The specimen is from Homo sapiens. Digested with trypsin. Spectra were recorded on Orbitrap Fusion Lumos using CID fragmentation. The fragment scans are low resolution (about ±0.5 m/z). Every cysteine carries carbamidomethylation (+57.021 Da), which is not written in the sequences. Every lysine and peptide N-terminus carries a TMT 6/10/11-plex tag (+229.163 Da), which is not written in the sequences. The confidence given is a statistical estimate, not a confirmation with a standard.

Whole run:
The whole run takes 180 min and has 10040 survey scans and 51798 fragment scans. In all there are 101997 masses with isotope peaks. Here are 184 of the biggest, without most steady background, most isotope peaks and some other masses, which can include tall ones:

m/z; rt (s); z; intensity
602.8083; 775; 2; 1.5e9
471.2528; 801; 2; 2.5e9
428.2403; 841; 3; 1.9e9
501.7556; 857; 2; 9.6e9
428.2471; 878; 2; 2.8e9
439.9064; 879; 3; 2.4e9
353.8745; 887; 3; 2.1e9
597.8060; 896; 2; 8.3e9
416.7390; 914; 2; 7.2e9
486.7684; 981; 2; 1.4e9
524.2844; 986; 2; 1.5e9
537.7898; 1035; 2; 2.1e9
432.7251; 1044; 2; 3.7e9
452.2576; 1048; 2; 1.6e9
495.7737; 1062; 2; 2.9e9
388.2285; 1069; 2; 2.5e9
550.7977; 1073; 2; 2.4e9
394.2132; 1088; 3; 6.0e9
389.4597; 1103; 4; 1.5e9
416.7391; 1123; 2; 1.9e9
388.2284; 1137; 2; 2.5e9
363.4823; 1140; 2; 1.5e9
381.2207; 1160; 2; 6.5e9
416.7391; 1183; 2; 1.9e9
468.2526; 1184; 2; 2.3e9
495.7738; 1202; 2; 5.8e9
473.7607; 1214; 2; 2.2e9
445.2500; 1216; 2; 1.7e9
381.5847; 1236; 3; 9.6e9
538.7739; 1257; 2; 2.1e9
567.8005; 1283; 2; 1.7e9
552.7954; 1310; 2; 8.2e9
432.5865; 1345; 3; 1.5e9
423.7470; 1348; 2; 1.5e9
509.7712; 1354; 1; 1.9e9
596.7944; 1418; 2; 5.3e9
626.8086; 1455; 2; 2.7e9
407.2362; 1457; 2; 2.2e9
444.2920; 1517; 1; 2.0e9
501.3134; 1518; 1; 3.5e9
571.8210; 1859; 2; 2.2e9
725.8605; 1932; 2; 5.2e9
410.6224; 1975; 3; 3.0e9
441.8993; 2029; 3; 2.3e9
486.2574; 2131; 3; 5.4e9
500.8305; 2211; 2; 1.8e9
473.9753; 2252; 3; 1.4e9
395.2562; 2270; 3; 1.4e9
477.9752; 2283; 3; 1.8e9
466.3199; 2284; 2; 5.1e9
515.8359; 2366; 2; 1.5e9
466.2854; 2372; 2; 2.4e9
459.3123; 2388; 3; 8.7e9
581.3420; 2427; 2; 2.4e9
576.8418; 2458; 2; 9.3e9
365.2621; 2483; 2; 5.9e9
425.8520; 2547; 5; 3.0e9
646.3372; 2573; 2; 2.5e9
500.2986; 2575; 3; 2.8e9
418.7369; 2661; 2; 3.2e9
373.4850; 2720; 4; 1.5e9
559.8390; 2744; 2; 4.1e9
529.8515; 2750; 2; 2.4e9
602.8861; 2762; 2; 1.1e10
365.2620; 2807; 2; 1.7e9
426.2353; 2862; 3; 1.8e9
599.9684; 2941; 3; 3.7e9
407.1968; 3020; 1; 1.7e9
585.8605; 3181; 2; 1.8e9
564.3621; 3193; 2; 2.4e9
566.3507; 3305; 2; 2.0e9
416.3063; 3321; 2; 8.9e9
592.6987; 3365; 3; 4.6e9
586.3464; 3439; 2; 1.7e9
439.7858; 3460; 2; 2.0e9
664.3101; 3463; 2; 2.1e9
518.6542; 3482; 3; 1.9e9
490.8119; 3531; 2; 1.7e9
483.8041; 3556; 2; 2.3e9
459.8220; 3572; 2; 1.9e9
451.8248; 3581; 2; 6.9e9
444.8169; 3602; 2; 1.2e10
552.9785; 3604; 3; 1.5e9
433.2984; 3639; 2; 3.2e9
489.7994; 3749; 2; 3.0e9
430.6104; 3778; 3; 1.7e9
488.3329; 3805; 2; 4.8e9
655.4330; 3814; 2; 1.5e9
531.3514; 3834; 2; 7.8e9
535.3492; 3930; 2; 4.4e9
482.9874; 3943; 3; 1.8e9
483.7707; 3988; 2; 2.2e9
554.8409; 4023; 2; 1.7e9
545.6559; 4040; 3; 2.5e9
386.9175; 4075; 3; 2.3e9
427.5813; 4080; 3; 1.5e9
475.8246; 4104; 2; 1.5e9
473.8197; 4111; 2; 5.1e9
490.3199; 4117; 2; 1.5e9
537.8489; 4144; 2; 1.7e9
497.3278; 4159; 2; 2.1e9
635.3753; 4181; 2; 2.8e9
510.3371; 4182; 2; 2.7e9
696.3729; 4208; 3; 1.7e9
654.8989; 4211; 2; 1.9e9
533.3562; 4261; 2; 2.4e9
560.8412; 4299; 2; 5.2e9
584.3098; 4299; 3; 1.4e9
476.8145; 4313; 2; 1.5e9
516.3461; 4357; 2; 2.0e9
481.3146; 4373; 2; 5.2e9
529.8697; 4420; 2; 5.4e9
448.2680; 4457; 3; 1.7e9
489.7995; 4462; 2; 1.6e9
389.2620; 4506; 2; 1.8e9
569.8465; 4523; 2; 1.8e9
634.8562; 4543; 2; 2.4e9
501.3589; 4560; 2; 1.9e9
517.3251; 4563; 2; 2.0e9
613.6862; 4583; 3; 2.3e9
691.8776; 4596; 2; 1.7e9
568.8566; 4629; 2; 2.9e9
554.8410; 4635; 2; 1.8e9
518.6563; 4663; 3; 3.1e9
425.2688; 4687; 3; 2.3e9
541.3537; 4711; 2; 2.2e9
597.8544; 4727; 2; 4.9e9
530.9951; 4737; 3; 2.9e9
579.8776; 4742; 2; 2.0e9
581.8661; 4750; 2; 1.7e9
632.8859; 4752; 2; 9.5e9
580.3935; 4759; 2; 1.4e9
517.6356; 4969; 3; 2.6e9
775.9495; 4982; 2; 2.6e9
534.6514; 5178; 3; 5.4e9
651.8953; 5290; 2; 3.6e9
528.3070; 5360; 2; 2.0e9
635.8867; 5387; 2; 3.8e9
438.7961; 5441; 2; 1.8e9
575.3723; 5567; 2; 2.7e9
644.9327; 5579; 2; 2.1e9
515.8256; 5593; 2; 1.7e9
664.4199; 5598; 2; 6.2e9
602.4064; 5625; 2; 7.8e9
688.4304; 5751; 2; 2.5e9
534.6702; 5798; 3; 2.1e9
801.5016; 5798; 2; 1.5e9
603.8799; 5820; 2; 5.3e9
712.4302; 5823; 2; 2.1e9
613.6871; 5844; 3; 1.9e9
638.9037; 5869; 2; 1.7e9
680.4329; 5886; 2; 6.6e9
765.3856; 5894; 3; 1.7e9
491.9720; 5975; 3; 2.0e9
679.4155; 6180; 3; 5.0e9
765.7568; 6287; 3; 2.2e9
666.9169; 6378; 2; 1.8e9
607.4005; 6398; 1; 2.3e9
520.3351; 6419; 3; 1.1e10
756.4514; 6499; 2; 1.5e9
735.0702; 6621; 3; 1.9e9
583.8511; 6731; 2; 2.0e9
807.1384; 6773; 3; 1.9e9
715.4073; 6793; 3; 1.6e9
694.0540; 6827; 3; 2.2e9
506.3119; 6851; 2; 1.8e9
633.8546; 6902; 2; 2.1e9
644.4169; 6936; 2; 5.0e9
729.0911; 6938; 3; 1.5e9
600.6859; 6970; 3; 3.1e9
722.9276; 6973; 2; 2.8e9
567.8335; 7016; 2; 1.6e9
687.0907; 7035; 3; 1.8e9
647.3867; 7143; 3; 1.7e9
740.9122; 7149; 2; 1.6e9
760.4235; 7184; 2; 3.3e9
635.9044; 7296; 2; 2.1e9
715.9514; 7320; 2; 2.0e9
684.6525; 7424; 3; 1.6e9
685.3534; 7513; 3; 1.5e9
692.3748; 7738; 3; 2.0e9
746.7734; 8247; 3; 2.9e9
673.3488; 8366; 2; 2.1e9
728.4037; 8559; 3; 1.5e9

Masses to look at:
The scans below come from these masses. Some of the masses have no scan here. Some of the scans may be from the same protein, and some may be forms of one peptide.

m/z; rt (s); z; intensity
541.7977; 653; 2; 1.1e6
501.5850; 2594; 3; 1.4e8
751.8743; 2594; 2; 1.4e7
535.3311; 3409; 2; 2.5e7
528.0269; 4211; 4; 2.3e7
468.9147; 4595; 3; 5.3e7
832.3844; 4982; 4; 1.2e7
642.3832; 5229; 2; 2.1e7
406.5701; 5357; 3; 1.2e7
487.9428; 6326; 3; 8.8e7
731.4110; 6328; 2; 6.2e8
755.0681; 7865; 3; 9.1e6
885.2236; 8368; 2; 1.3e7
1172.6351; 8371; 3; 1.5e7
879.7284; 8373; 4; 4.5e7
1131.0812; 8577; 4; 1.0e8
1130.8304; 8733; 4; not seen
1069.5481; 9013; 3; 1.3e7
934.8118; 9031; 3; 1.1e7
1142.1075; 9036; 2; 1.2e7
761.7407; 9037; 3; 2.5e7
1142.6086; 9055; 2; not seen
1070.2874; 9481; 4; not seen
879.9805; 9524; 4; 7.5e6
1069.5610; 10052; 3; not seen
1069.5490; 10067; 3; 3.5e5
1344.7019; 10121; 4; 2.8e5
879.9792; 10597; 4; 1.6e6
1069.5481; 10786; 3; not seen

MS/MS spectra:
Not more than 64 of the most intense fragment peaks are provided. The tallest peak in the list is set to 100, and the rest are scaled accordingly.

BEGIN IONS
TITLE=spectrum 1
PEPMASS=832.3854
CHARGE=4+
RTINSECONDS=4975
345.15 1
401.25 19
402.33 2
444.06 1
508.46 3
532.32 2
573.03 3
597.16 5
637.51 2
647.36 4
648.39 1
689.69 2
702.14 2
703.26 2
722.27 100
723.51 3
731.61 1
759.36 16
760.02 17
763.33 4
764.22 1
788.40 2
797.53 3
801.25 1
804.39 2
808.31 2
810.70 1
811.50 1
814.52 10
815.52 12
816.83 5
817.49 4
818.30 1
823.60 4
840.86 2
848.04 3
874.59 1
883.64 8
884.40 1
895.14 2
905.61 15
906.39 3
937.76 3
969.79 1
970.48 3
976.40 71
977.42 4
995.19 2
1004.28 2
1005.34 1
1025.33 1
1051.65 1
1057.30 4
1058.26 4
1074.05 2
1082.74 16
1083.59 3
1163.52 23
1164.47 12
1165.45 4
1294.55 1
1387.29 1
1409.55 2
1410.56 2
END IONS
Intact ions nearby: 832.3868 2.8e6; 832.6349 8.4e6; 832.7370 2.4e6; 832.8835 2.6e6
First choice: DKALEEEEDDRPYDPEEEYDPER
Conf.: 99%
Other candidates: n/a
Protein: Death-inducer obliterator 1 (DIDO1, Q9BTC0)
Explained peaks:
401.25	y3+
402.33	y3+ M+1
508.46	b5++
573.03	b6++
637.51	b7++
722.27	b14+++
759.36	b9++
808.31	y6+
814.52	y19+++
816.83	b10++
848.04	y13++
905.61	y14++
976.40	b20+++
1082.74	b14++
1163.52	y9+
1164.47	y9+ M+1

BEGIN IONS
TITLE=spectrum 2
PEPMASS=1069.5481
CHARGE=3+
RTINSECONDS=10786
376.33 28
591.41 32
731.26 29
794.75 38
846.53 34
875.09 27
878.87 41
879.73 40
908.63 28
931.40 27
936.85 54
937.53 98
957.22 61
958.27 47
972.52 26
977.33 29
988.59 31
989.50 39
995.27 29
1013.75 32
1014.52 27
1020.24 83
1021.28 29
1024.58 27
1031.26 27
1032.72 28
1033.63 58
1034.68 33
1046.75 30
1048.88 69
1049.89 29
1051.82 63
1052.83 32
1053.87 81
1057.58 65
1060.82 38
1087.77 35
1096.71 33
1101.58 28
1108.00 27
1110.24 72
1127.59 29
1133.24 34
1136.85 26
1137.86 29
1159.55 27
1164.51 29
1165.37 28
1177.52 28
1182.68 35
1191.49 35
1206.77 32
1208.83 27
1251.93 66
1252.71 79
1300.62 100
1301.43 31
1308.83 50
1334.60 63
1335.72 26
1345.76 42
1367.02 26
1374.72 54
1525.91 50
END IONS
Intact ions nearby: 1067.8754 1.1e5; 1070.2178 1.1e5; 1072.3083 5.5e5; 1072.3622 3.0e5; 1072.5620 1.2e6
First choice: MVMISLEGEDGLDEIYSFSESLRK
Conf.: 90%
Other candidates: n/a
Protein: X-ray repair cross-complementing protein 5 (XRCC5, P13010)
Explained peaks:
376.33	y1+
591.41	b3+
875.09	b14++
908.63	y13++
931.40	b15++
936.85	y14++
1033.63	b7+
1034.68	b7+ M+1
1087.77	y17++
1164.51	b19-H2O++ or y8-H2O+
1182.68	y8+
1208.83	y19++
1251.93	y20++
1308.83	y21++
1334.60	b10+
1335.72	b10+ M+1
1345.76	y9+

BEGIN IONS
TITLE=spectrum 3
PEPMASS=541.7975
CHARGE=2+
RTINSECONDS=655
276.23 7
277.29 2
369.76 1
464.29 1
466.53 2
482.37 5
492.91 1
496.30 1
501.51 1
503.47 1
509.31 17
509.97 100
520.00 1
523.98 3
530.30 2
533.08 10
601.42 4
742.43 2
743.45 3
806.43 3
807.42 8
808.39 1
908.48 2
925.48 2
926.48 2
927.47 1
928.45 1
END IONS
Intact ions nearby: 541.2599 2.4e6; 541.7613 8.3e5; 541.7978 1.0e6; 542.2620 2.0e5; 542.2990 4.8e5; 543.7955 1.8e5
First choice: HDQQVAR
Conf.: 90%
Other candidates: n/a
Protein: Anaphase-promoting complex subunit 16 (ANAPC16, Q96DE5)
Explained peaks:
482.37	b2+
533.08	parent-H2O++
601.42	y5+
908.48	b6+

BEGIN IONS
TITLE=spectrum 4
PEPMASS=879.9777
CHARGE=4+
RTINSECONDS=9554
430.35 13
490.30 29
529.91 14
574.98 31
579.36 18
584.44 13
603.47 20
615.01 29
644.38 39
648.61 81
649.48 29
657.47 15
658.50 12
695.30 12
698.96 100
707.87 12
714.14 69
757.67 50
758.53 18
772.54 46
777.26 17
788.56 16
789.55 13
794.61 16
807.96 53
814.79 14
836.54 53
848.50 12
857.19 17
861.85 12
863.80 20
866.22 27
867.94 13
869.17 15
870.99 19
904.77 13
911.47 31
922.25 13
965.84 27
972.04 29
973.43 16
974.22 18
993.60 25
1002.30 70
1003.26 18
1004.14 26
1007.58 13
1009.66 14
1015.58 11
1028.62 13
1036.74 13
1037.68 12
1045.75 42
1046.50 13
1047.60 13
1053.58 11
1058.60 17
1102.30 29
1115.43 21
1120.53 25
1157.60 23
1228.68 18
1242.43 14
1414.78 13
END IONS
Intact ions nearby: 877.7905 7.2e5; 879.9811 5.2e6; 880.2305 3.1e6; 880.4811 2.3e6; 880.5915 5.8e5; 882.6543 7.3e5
First choice: TVPPAVTGITFLSGGQSEEEASINLNAINK selected as M+1
Conf.: 85%
Other candidates: n/a
Protein: Fructose-bisphosphate aldolase A (ALDOA, P04075)
Explained peaks:
430.35	b2+
490.30	y2+
603.47	y3+
644.38	y10++
657.47	y4-NH3+ or b11++
695.30	b5+
714.14	b12++
757.67	b13++
788.56	y5+
794.61	b6+
814.79	b15++
922.25	b17++
973.43	y16++
1002.30	y17++
1015.58	y7+
1045.75	y18++
1047.60	b9-H2O+
1102.30	y19++
1115.43	b20++

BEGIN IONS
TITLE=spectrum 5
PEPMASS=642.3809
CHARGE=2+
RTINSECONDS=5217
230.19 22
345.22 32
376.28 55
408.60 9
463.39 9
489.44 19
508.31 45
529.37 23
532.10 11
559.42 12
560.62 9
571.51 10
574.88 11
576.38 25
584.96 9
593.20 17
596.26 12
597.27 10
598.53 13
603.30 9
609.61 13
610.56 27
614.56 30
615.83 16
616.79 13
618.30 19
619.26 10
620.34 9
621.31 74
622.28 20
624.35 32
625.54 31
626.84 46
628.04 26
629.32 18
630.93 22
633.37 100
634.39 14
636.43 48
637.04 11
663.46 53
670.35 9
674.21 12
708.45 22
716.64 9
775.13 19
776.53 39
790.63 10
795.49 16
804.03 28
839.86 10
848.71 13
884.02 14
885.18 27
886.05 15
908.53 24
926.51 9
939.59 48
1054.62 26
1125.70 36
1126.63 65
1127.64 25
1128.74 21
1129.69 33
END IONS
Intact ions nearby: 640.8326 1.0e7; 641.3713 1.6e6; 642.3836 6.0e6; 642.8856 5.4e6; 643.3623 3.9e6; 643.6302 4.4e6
First choice: DYLSSLK
Conf.: 90%
Other candidates: DYISSLK 10%
The sequence fits with Ile and with Leu.
Protein: Amino acid transporter heavy chain SLC3A2 (SLC3A2, P08195) (or a close relative)
Explained peaks (first sequence):
345.22	b1+
376.28	y1+
489.44	y2+
508.31	b2+
559.42	y3-NH3+
576.38	y3+
603.30	b3-H2O+
621.31	b3+
622.28	b3+ M+1
633.37	parent-H2O++
663.46	y4+
708.45	b4+
776.53	y5+
795.49	b5+
908.53	b6+
939.59	y6+

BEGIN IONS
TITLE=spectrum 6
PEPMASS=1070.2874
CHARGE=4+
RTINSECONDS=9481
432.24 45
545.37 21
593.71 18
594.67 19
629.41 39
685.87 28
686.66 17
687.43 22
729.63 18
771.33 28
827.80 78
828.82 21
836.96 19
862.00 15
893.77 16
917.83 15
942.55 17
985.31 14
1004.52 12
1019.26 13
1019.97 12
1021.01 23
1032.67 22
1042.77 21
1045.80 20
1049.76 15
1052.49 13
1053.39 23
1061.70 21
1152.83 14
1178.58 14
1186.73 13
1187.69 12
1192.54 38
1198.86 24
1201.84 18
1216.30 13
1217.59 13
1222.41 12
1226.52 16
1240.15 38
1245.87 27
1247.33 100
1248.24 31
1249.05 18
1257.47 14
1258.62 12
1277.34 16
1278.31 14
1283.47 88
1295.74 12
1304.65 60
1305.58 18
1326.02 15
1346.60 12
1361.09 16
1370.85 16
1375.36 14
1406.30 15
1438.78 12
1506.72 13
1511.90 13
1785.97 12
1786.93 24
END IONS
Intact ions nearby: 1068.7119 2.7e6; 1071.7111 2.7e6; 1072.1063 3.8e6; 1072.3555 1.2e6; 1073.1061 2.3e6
First choice: VTEELWQAALSTLNPNPTDSCPLYLNYATVAALPCR
Conf.: 90%
Other candidates: n/a
Protein: Probable aminopeptidase NPEPL1 (NPEPL1, Q8NDH3)
Explained peaks:
432.24	y3+
545.37	y4+
629.41	b9++
687.43	y6+
985.31	y17++
1042.77	y18++
1186.73	b8+
1187.69	b8+ M+1
1198.86	y21++
1217.59	y11-H2O+
1247.33	y22++
1361.09	y24++
1370.85	b10+
1375.36	b23-H2O++
1511.90	y13+
1785.97	b14+

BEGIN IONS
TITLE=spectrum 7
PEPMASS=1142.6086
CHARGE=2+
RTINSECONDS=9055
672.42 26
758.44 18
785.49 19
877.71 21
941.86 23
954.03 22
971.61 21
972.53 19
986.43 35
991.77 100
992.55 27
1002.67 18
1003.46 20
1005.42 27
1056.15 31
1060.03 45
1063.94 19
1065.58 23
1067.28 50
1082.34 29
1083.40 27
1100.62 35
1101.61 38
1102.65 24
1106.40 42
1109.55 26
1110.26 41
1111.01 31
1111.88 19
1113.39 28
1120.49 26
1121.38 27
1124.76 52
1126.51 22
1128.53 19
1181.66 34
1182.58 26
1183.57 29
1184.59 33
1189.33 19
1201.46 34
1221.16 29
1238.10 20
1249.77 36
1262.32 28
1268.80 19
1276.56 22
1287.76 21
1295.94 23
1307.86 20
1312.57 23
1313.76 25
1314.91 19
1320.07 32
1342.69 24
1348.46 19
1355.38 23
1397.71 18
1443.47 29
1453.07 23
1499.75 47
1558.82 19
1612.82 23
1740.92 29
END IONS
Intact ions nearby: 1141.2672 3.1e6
First choice: WQQLWETPTLLWEAPR selected as M+1
Conf.: 60%
Other candidates: n/a
Protein: Lipase maturation factor 2 (LMF2, Q9BU23), if the peptide is right
Explained peaks:
672.42	b3+
785.49	b4+
971.61	b5+
1082.34	y9+ or b6-H2O+
1100.62	b6+
1183.57	y10+ or b7-H2O+
1184.59	b7-NH3+
1201.46	b7+
1312.57	y11+

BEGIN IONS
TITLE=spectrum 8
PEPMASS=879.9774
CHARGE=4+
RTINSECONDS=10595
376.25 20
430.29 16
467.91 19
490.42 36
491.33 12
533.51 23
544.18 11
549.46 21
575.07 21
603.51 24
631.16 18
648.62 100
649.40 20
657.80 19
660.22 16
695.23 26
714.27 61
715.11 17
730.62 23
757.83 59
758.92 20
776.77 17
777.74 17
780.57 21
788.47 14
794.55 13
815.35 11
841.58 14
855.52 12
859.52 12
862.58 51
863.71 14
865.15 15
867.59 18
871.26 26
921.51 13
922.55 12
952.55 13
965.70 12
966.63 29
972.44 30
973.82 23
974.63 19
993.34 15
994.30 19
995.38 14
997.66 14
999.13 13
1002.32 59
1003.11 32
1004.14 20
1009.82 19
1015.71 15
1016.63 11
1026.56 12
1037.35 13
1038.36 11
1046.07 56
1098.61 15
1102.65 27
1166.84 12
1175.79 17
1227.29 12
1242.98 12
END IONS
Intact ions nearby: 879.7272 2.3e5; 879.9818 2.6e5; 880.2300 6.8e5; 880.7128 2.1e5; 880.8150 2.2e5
First choice: TVPPAVTGITFLSGGQSEEEASIN[Deamidated]LNAINK
Conf.: 35%
Other candidates: TVPPAVTGITFLSGGQ[Deamidated]SEEEASINLNAINK 15%; TVPPAVTGITFLSGGQSEEEASINLNAINK selected as M+1 10%
Protein: Fructose-bisphosphate aldolase A (ALDOA, P04075), if the peptide is right
Explained peaks (first sequence):
376.25	y1+
430.29	b2+
490.42	y2+
491.33	y2+ M+1
603.51	y3+
788.47	y5+
794.55	b6+
952.55	b8+
1002.32	y17++
1046.07	y18++
1102.65	y19++
1166.84	b10+

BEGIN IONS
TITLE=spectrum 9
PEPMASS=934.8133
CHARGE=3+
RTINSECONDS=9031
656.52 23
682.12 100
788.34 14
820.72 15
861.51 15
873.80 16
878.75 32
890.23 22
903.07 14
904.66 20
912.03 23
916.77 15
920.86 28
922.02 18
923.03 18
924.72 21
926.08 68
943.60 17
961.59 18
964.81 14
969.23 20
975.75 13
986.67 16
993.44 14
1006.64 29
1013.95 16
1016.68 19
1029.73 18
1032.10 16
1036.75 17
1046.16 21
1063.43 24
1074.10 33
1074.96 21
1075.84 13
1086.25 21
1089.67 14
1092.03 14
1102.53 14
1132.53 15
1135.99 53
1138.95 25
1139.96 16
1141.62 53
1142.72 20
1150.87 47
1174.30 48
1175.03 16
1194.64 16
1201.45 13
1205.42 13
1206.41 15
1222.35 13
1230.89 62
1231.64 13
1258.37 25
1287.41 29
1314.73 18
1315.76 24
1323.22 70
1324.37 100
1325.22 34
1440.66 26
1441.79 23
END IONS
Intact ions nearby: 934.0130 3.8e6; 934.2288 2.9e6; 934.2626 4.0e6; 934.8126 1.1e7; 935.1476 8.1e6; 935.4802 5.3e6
First choice: LLAEMSSFCGDMEKLETNLR
Conf.: 99%
Other candidates: n/a
Protein: Apoptosis inhibitor 5 (API5, Q9BZZ5)
Explained peaks:
656.52	b4+
682.12	y9++
943.60	b7-H2O+
961.59	b7+
1029.73	b14++
1074.10	y16++
1086.25	b15++
1102.53	y7+
1141.62	b16-H2O++
1150.87	b16++
1174.30	y18++
1201.45	b17++
1230.89	y19++
1258.37	b18++
1314.73	b19++
1440.66	b11+
1441.79	b11+ M+1

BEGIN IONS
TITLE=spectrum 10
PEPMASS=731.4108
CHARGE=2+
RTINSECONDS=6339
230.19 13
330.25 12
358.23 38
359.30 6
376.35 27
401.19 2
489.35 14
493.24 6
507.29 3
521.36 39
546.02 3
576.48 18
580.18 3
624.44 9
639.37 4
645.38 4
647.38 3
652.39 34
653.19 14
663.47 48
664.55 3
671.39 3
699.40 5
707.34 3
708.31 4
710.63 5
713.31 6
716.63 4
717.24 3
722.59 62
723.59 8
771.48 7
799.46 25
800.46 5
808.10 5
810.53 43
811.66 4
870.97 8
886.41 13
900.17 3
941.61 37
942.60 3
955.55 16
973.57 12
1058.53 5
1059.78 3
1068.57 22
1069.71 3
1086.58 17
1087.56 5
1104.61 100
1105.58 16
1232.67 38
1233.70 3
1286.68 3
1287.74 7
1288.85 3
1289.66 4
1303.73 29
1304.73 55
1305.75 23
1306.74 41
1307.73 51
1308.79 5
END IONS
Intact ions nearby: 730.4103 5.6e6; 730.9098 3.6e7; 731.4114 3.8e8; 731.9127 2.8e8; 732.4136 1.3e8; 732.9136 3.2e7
First choice: QYMFSSLK
Conf.: 99%
Other candidates: n/a
Protein: X-ray repair cross-complementing protein 5 (XRCC5, P13010)
Explained peaks:
330.25	a1+
358.23	b1+
376.35	y1+
489.35	y2+
521.36	b2+
576.48	y3+
624.44	a3+
645.38	y4-H2O+
652.39	b3+
663.47	y4+
664.55	y4+ M+1
722.59	parent-H2O++
771.48	a4+
799.46	b4+
800.46	b4+ M+1
810.53	y5+
811.66	y5+ M+1
886.41	b5+
941.61	y6+
942.60	y6+ M+1
955.55	b6-H2O+
973.57	b6+
1068.57	b7-H2O+
1086.58	b7+
1104.61	y7+
1105.58	y7+ M+1

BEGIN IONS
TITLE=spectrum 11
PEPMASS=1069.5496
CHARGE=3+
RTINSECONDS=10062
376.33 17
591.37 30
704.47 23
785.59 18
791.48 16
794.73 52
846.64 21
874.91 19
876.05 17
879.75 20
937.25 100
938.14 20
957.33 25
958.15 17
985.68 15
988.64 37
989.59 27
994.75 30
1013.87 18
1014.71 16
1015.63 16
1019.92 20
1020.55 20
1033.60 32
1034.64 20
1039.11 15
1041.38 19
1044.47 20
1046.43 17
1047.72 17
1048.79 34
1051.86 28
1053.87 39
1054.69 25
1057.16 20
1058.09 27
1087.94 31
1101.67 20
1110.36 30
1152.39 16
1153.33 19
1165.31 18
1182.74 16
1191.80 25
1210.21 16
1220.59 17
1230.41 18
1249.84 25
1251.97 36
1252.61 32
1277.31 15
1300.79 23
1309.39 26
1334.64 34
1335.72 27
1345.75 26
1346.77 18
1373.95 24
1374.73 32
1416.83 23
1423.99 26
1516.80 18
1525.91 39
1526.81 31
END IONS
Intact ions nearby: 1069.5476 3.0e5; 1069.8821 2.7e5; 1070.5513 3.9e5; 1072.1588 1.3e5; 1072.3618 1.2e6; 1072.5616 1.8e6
The same precursor as scan 2, but 12 min earlier. Shared peaks include scan 2's b10+, b14++, y1+, y8+, y9+, y14++, y17++ and y20++.
First choice: MVMISLEGEDGLDEIYSFSESLRK
Conf.: 99%
Other candidates: n/a
Protein: X-ray repair cross-complementing protein 5 (XRCC5, P13010)
Explained peaks:
376.33	y1+
591.37	b3+
704.47	b4+
791.48	b5+
794.73	y11++
874.91	b14++
937.25	y14++
994.75	y15++
1015.63	b7-H2O+
1033.60	b7+
1034.64	b7+ M+1
1047.72	b17-H2O++
1087.94	y17++
1152.39	y18++
1182.74	y8+
1251.97	y20++
1334.64	b10+
1335.72	b10+ M+1
1345.75	y9+
1346.77	y9+ M+1
1423.99	y23++

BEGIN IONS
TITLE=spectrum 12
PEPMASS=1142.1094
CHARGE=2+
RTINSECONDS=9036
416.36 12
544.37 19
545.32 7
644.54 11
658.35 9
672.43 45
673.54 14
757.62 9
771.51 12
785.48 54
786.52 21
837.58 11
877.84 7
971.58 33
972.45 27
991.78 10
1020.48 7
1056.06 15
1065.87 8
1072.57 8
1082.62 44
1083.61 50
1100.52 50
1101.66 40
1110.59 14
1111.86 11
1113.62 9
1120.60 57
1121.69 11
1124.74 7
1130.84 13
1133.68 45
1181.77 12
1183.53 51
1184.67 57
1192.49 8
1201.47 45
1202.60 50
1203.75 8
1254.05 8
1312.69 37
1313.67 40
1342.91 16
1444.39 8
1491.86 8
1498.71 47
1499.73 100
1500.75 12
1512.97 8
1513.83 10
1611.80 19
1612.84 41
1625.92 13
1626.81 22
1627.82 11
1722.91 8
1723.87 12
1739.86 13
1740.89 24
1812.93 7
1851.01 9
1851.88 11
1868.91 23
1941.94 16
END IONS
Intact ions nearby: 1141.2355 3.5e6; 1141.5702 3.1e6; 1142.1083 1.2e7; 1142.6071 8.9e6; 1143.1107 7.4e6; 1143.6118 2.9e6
First choice: WQQLWETPTLLWEAPR
Conf.: 99%
Other candidates: n/a
Protein: Lipase maturation factor 2 (LMF2, Q9BU23)
Explained peaks:
416.36	b1+
544.37	b2+
545.32	b2+ M+1
644.54	a3+
658.35	y5+
672.43	b3+
673.54	b3+ M+1
757.62	a4+
771.51	y6+
785.48	b4+
786.52	b4+ M+1
971.58	b5+
1072.57	a6+
1082.62	y9+
1083.61	b6-NH3+
1100.52	b6+
1101.66	b6+ M+1
1183.53	y10+
1184.67	b7-NH3+
1201.47	b7+
1312.69	y11+
1498.71	y12+
1512.97	b10+
1611.80	y13+
1625.92	b11+
1722.91	y14-NH3+
1739.86	y14+
1851.01	y15-NH3+
1851.88	y15-NH3+ M+1

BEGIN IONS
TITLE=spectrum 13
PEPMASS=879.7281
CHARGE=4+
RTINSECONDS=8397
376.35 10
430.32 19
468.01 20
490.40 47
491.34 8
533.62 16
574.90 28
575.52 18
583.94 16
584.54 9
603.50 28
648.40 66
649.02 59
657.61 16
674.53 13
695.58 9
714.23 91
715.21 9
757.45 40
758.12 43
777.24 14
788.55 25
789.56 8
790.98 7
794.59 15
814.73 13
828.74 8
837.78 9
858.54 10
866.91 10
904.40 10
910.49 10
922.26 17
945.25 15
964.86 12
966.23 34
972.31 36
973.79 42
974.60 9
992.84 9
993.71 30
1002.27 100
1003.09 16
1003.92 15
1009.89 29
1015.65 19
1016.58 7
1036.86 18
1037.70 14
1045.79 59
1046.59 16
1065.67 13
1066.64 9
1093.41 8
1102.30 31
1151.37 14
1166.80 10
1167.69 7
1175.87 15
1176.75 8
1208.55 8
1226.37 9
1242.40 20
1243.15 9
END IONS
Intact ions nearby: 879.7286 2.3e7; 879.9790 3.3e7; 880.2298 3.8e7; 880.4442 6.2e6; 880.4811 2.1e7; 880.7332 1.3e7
First choice: TVPPAVTGITFLSGGQSEEEASINLNAINK
Conf.: 99%
Other candidates: n/a
Protein: Fructose-bisphosphate aldolase A (ALDOA, P04075)
Explained peaks:
376.35	y1+
430.32	b2+
490.40	y2+
491.34	y2+ M+1
603.50	y3+
674.53	y4+
695.58	b5+
714.23	b12++
788.55	y5+
789.56	y5+ M+1
794.59	b6+
814.73	b15++
922.26	b17++
945.25	y15++
973.79	y16++
1002.27	y17++
1015.65	y7+
1016.58	y7+ M+1
1045.79	y18++
1065.67	b9+
1066.64	b9+ M+1
1093.41	y19-H2O++
1102.30	y19++
1151.37	b21++
1166.80	b10+
1167.69	b10+ M+1
1175.87	y20++
1226.37	y21++
1242.40	b23-H2O++

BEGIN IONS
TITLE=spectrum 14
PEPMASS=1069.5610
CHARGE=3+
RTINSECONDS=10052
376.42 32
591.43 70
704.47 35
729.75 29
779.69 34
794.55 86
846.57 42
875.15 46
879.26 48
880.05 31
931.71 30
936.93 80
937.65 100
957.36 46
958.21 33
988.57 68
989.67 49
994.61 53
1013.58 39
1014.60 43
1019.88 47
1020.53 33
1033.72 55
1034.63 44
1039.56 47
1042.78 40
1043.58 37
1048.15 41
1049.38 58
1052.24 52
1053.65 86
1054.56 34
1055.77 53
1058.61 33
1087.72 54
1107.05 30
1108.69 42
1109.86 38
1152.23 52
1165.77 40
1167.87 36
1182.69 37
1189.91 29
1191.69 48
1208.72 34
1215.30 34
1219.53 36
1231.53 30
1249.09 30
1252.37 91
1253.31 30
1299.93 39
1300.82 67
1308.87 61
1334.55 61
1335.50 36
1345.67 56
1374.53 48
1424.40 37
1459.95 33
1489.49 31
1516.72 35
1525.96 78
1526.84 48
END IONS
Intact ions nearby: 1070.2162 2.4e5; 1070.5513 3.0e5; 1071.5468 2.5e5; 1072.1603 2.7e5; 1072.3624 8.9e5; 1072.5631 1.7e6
First choice: KMVMISLEGEDGLDEIYSFSESLR
Conf.: 35%
Other candidates: n/a
Protein: X-ray repair cross-complementing protein 5 (XRCC5, P13010), if the peptide is right
Explained peaks:
591.43	y5+
729.75	y12++
846.57	b11++
875.15	b12++
931.71	b13++ or b4-NH3+
988.57	y8+
989.67	y8+ M+1
1053.65	b15++
1191.69	b17++
1308.87	b19++
1345.67	y11+
1516.72	b23++

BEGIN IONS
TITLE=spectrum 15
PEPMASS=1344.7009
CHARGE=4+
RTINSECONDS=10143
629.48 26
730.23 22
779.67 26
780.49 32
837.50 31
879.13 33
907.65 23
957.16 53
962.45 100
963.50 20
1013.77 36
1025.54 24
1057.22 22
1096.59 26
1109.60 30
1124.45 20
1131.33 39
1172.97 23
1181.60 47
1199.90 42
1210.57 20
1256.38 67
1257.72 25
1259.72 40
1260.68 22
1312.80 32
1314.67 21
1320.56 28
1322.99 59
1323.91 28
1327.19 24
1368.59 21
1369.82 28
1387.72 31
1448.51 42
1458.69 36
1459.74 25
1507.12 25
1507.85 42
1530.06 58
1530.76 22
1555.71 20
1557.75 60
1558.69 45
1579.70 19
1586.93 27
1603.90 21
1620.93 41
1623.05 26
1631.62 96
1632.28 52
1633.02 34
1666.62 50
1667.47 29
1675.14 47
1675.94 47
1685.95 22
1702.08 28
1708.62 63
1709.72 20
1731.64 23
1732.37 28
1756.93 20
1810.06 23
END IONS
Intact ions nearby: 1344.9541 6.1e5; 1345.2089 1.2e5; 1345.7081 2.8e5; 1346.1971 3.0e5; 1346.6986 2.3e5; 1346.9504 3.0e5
First choice: no confident match

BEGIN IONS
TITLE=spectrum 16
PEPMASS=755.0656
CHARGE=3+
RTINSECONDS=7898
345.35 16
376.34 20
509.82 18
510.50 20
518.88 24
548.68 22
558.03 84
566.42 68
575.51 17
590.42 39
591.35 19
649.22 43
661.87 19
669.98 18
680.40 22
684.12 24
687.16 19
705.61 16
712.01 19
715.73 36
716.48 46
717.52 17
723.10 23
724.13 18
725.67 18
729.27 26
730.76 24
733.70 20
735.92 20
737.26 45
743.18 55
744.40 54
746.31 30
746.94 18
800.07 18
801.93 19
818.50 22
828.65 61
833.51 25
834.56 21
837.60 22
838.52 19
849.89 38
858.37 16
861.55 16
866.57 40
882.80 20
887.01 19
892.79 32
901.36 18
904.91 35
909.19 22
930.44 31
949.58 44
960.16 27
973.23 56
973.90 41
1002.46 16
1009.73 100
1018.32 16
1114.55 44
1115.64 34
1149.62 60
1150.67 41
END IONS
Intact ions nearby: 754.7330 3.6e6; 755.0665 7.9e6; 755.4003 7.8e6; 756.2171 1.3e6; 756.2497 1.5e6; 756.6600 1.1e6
First choice: GWAFGSNSLPIAGSVGMGVAR
Conf.: 90%
Other candidates: n/a
Protein: Protein Smaug homolog 2 (SAMD4B, Q5PRF9)
Explained peaks:
345.35	y3+
558.03	y12++
590.42	y6+
591.35	y6+ M+1
680.40	b11++
828.65	b15-H2O++
833.51	y9+
837.60	b15++
949.58	b7+
960.16	b18++
1009.73	b19++
1114.55	y12+
1115.64	y12+ M+1
1149.62	b9+
1150.67	b9+ M+1

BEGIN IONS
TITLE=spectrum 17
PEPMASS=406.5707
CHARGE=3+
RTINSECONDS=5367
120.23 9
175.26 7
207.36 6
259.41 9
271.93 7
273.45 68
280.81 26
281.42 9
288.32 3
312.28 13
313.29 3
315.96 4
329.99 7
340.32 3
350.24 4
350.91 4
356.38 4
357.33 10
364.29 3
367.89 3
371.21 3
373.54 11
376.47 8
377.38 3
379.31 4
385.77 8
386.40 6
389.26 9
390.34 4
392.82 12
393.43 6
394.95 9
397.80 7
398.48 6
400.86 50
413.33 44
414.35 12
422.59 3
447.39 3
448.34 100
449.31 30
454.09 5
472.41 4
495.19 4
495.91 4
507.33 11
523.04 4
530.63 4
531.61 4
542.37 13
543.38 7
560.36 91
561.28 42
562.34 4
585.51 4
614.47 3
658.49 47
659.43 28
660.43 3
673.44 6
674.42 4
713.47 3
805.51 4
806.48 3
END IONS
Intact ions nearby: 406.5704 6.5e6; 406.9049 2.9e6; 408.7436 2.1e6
First choice: AFPLFTHR
Conf.: 99%
Other candidates: n/a
Protein: Probable aminopeptidase NPEPL1 (NPEPL1, Q8NDH3)
Explained peaks:
120.23	Imm-F
175.26	y1+
273.45	b3++ or a1+
280.81	y4++
312.28	y2+
385.77	y6++
400.86	parent-H2O+++
413.33	y3+
414.35	y3+ M+1
448.34	b2+
449.31	b2+ M+1
542.37	y4-H2O+
560.36	y4+
561.28	y4+ M+1
658.49	b4+
673.44	y5+
805.51	b5+

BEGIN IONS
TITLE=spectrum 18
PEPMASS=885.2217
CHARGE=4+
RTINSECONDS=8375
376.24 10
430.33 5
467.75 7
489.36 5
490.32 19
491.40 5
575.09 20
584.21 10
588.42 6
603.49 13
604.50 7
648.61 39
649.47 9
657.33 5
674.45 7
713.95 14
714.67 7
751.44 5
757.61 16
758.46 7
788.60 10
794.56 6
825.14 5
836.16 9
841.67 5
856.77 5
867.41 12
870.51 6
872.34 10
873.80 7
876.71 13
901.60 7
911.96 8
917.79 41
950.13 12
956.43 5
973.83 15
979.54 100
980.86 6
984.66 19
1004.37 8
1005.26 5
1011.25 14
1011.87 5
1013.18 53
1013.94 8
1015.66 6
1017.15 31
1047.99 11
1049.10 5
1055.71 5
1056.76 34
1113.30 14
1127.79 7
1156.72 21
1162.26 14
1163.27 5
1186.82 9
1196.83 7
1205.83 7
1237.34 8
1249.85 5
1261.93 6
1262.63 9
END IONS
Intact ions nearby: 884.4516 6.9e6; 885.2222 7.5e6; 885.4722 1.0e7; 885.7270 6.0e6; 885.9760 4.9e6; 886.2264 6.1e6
Compared with scan 13, the neutral mass is about 21.97 Da heavier. The peaks in common include scan 13's b6+, b12++, y1+, y2+, y3+, y4+, y5+ and y7+. Shifted by that mass, divided by the ion's charge: that scan's b21++ to 1162.26, y16++ to 984.66, y17++ to 1013.18, y18++ to 1056.76, y19++ to 1113.30.
First choice: TVPPAVTGITFLSGGQSEEEASINLNAINK and a sodium ion in place of a proton (+21.982 Da), position not fixed by the fragments
Conf.: 90%
Other candidates: n/a
Protein: Fructose-bisphosphate aldolase A (ALDOA, P04075)
Explained peaks:
376.24	y1+
430.33	b2+
490.32	y2+
491.40	y2+ M+1
603.49	y3+
604.50	y3+ M+1
674.45	y4+
713.95	b12++
757.61	b13++
788.60	y5+
794.56	b6+
901.60	y6+
984.66	y16++
1013.18	y17++
1015.66	y7+
1056.76	y18++
1113.30	y19++
1162.26	b21++
1186.82	y20++
1205.83	b22++
1237.34	y21++
1262.63	b23++

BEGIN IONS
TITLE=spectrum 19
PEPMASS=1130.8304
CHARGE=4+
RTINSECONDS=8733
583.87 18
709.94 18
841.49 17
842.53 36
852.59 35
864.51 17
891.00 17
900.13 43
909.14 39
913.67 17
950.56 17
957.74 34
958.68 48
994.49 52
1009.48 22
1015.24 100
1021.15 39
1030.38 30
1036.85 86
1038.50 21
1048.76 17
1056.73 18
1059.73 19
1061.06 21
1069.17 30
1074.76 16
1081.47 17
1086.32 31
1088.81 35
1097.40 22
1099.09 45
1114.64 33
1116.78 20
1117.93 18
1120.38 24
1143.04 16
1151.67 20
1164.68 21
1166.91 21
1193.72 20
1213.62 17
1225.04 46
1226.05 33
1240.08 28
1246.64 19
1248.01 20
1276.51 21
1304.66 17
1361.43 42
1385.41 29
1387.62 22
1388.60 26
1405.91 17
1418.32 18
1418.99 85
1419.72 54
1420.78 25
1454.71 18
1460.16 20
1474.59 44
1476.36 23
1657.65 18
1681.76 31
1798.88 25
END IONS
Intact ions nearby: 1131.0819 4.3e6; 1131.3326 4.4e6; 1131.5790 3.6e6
First choice: QVFAENKDEIALVLFGTDGTDNPLSGGDQYQNITVHR
Conf.: 90%
Other candidates: n/a
Protein: X-ray repair cross-complementing protein 5 (XRCC5, P13010)
Explained peaks:
852.59	b11++
909.14	b12++
957.74	y17++ or y27-H2O+++
958.68	b13++
1015.24	b14++
1030.38	y8+
1036.85	y19++
1088.81	b15++
1225.04	b18++
1246.64	y23++
1304.66	b20++
1387.62	y12+
1388.60	y36+++
1418.99	b22++
1474.59	y13+
1681.76	b28++
1798.88	y16+

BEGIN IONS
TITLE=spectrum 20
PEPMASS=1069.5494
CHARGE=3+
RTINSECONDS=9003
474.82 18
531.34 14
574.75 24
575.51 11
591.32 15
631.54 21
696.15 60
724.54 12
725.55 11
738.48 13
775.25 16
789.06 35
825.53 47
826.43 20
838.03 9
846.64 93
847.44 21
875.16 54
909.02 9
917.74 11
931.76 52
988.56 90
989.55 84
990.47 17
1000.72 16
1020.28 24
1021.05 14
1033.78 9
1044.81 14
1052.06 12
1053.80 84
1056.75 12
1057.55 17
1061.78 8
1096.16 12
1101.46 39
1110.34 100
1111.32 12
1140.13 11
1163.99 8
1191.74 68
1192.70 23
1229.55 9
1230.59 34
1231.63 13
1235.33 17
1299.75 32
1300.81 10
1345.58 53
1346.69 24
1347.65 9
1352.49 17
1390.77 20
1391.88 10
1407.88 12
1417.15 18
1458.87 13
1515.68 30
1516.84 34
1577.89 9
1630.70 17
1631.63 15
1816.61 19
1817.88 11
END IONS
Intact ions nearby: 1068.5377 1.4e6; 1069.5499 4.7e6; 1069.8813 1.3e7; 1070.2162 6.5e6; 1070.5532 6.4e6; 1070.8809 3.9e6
First choice: KMVMISLEGEDGLDEIYSFSESLR
Conf.: 99%
Other candidates: n/a
Protein: X-ray repair cross-complementing protein 5 (XRCC5, P13010)
Explained peaks:
474.82	b4++
531.34	b5++
574.75	b6++
591.32	y5+
631.54	b7++
696.15	b8++
724.54	b9++
738.48	y6+
789.06	b10++
825.53	y7+
826.43	y7+ M+1
846.64	b11++
875.16	b12++
909.02	y16++
931.76	b13++
988.56	y8+
1053.80	b15++
1101.46	y9+
1110.34	b16++
1191.74	b17++
1230.59	y10+
1231.63	y10+ M+1
1235.33	b18++
1299.75	b19-H2O++
1345.58	y11+
1346.69	y11+ M+1
1352.49	b20++
1390.77	b8+
1391.88	b8+ M+1
1407.88	b21-H2O++
1417.15	b21++
1515.68	y13+
1516.84	b23++
1630.70	y14+
1631.63	y14+ M+1

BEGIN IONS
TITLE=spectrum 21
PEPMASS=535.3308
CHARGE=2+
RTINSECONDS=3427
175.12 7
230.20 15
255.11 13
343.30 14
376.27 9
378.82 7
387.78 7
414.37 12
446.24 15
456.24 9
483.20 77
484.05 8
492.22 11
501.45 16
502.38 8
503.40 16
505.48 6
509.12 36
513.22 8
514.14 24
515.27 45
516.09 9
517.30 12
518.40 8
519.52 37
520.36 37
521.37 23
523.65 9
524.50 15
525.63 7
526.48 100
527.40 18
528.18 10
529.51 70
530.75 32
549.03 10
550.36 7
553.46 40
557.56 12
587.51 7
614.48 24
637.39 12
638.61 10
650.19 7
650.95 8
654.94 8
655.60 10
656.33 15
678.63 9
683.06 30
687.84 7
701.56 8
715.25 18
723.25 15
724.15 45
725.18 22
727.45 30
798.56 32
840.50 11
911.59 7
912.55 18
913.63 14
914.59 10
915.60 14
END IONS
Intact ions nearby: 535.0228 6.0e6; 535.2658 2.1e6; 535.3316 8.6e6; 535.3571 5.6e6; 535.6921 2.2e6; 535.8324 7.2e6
First choice: LALSPSPR
Conf.: 98%
Other candidates: n/a
Protein: Integrator complex subunit 7 (INTS7, Q9NVH2)
Explained peaks:
175.12	y1+
343.30	b1+
414.37	b2+
456.24	y4+
526.48	parent-H2O++
527.40	b3+
614.48	b4+
656.33	y6+
727.45	y7+
798.56	b6+

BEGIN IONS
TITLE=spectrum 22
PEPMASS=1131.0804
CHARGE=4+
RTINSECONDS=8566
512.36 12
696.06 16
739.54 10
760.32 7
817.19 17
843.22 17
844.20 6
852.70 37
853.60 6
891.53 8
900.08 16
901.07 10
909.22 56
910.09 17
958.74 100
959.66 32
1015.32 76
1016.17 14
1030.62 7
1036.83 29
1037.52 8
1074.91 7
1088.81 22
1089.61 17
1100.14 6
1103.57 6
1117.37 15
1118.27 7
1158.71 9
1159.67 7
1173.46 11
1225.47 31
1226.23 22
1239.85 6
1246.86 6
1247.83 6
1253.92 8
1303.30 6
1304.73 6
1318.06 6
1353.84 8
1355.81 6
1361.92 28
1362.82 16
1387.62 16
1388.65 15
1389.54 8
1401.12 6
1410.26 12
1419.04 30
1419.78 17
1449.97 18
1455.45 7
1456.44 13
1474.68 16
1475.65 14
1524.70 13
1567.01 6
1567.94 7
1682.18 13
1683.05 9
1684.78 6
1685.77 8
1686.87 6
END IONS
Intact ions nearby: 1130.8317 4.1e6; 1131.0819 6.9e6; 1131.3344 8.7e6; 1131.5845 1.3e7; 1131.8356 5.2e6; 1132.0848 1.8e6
First choice: QVFAENKDEIALVLFGTDGTDNPLSGGDQYQNITVHR selected as M+1
Conf.: 55%
Other candidates: QVFAENKDEIALVLFGTDGTDN[Deamidated]PLSGGDQYQNITVHR 20%
The 1 Da shift has two readings: isotope or deamidation.
Protein: X-ray repair cross-complementing protein 5 (XRCC5, P13010), if the peptide is right
Explained peaks (first sequence):
512.36	y4+
696.06	b8++
739.54	y6+
760.32	b9++
817.19	b10++
843.22	y15++
852.70	b11++
900.08	y16++ or b12-H2O++
909.22	b12++
958.74	b13++
1015.32	b14++
1030.62	y8+
1036.83	y19++
1088.81	b15++
1117.37	b16++
1158.71	y9+
1159.67	y9+ M+1
1173.46	y22++
1225.47	b18++
1239.85	y32+++
1246.86	y23++
1247.83	a7+
1253.92	b19++
1303.30	y24++
1361.92	b21++
1387.62	y12+
1388.65	y12+ M+1
1419.04	b22++
1474.68	y13+
1475.65	y13+ M+1
1682.18	b28++
1684.78	y15+

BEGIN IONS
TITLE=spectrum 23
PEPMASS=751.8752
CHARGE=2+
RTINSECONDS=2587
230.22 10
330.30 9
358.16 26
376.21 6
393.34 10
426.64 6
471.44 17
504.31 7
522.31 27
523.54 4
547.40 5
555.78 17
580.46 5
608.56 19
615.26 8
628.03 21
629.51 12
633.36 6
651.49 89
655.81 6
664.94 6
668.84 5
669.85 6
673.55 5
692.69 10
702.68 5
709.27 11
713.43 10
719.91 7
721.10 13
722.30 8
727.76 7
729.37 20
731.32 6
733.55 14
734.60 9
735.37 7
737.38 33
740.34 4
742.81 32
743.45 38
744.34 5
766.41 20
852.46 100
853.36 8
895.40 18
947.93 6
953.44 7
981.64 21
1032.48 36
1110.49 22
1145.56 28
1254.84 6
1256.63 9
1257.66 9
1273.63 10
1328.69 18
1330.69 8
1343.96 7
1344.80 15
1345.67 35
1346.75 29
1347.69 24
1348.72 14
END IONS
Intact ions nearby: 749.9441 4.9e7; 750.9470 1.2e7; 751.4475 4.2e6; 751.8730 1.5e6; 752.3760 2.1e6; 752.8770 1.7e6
First choice: QLHEDEEFAR
Conf.: 99%
Other candidates: n/a
Protein: Replication factor C subunit 1 (RFC1, P35251)
Explained peaks:
330.30	a1+
358.16	b1+
376.21	y3-NH3+
393.34	y3+
471.44	b2+
504.31	y4-H2O+
522.31	y4+
555.78	b7++
580.46	a3+
608.56	b3+
629.51	b8++
633.36	y5-H2O+
651.49	y5+
664.94	b9++
737.38	b4+
742.81	parent-H2O++
766.41	y6+
852.46	b5+
853.36	b5+ M+1
895.40	y7+
953.44	a6+
981.64	b6+
1032.48	y8+
1110.49	b7+
1145.56	y9+
1257.66	b8+
1328.69	b9+

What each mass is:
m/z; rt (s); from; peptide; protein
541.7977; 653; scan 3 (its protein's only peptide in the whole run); HDQQVAR; ANAPC16 (rests on one peptide)
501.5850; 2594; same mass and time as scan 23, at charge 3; QLHEDEEFAR; RFC1
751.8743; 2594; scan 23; QLHEDEEFAR; RFC1
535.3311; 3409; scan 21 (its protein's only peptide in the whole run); LALSPSPR; INTS7 (rests on one peptide)
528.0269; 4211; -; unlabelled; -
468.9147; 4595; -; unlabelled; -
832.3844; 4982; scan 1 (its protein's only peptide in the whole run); DKALEEEEDDRPYDPEEEYDPER; DIDO1 (rests on one peptide)
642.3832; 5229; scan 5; DYLSSLK; SLC3A2 (or a close relative)
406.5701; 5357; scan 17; AFPLFTHR; NPEPL1
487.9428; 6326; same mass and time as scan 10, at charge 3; QYMFSSLK; XRCC5
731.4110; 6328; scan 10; QYMFSSLK; XRCC5
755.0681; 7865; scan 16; GWAFGSNSLPIAGSVGMGVAR; SAMD4B
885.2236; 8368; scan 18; TVPPAVTGITFLSGGQSEEEASINLNAINK with a sodium ion in place of a proton (+21.982 Da); the site is not settled; ALDOA
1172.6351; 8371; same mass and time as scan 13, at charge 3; TVPPAVTGITFLSGGQSEEEASINLNAINK; ALDOA
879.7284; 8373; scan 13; TVPPAVTGITFLSGGQSEEEASINLNAINK; ALDOA
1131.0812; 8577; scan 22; QVFAENKDEIALVLFGTDGTDNPLSGGDQYQNITVHR selected as M+1 (uncertain); XRCC5, if the peptide is right
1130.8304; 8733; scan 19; QVFAENKDEIALVLFGTDGTDNPLSGGDQYQNITVHR; XRCC5
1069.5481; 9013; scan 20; KMVMISLEGEDGLDEIYSFSESLR; XRCC5
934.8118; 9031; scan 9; LLAEMSSFCGDMEKLETNLR; API5
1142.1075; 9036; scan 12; WQQLWETPTLLWEAPR; LMF2
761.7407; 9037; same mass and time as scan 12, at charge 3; WQQLWETPTLLWEAPR; LMF2
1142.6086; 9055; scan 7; WQQLWETPTLLWEAPR selected as M+1 (uncertain); LMF2, if the peptide is right
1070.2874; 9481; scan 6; VTEELWQAALSTLNPNPTDSCPLYLNYATVAALPCR; NPEPL1
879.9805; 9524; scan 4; TVPPAVTGITFLSGGQSEEEASINLNAINK selected as M+1; ALDOA
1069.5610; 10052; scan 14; KMVMISLEGEDGLDEIYSFSESLR (only a guess); XRCC5, if the peptide is right
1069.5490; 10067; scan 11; MVMISLEGEDGLDEIYSFSESLRK; XRCC5
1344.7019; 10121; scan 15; unlabelled; -
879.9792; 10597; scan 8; TVPPAVTGITFLSGGQSEEEASIN[Deamidated]LNAINK (only a guess); ALDOA, if the peptide is right
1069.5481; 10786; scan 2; MVMISLEGEDGLDEIYSFSESLRK; XRCC5

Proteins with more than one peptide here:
- Scans 2, 10, 11, 19 and 20: 4 peptides of X-ray repair cross-complementing protein 5 (XRCC5, P13010). These scans cover residues 45-81, 209-233 and 432-439 of its 732 residues. Scans 14 and 22 may belong here too.
- Scans 6 and 17: 2 peptides of Probable aminopeptidase NPEPL1 (NPEPL1, Q8NDH3). These scans cover residues 47-82 and 130-137 of its 523 residues.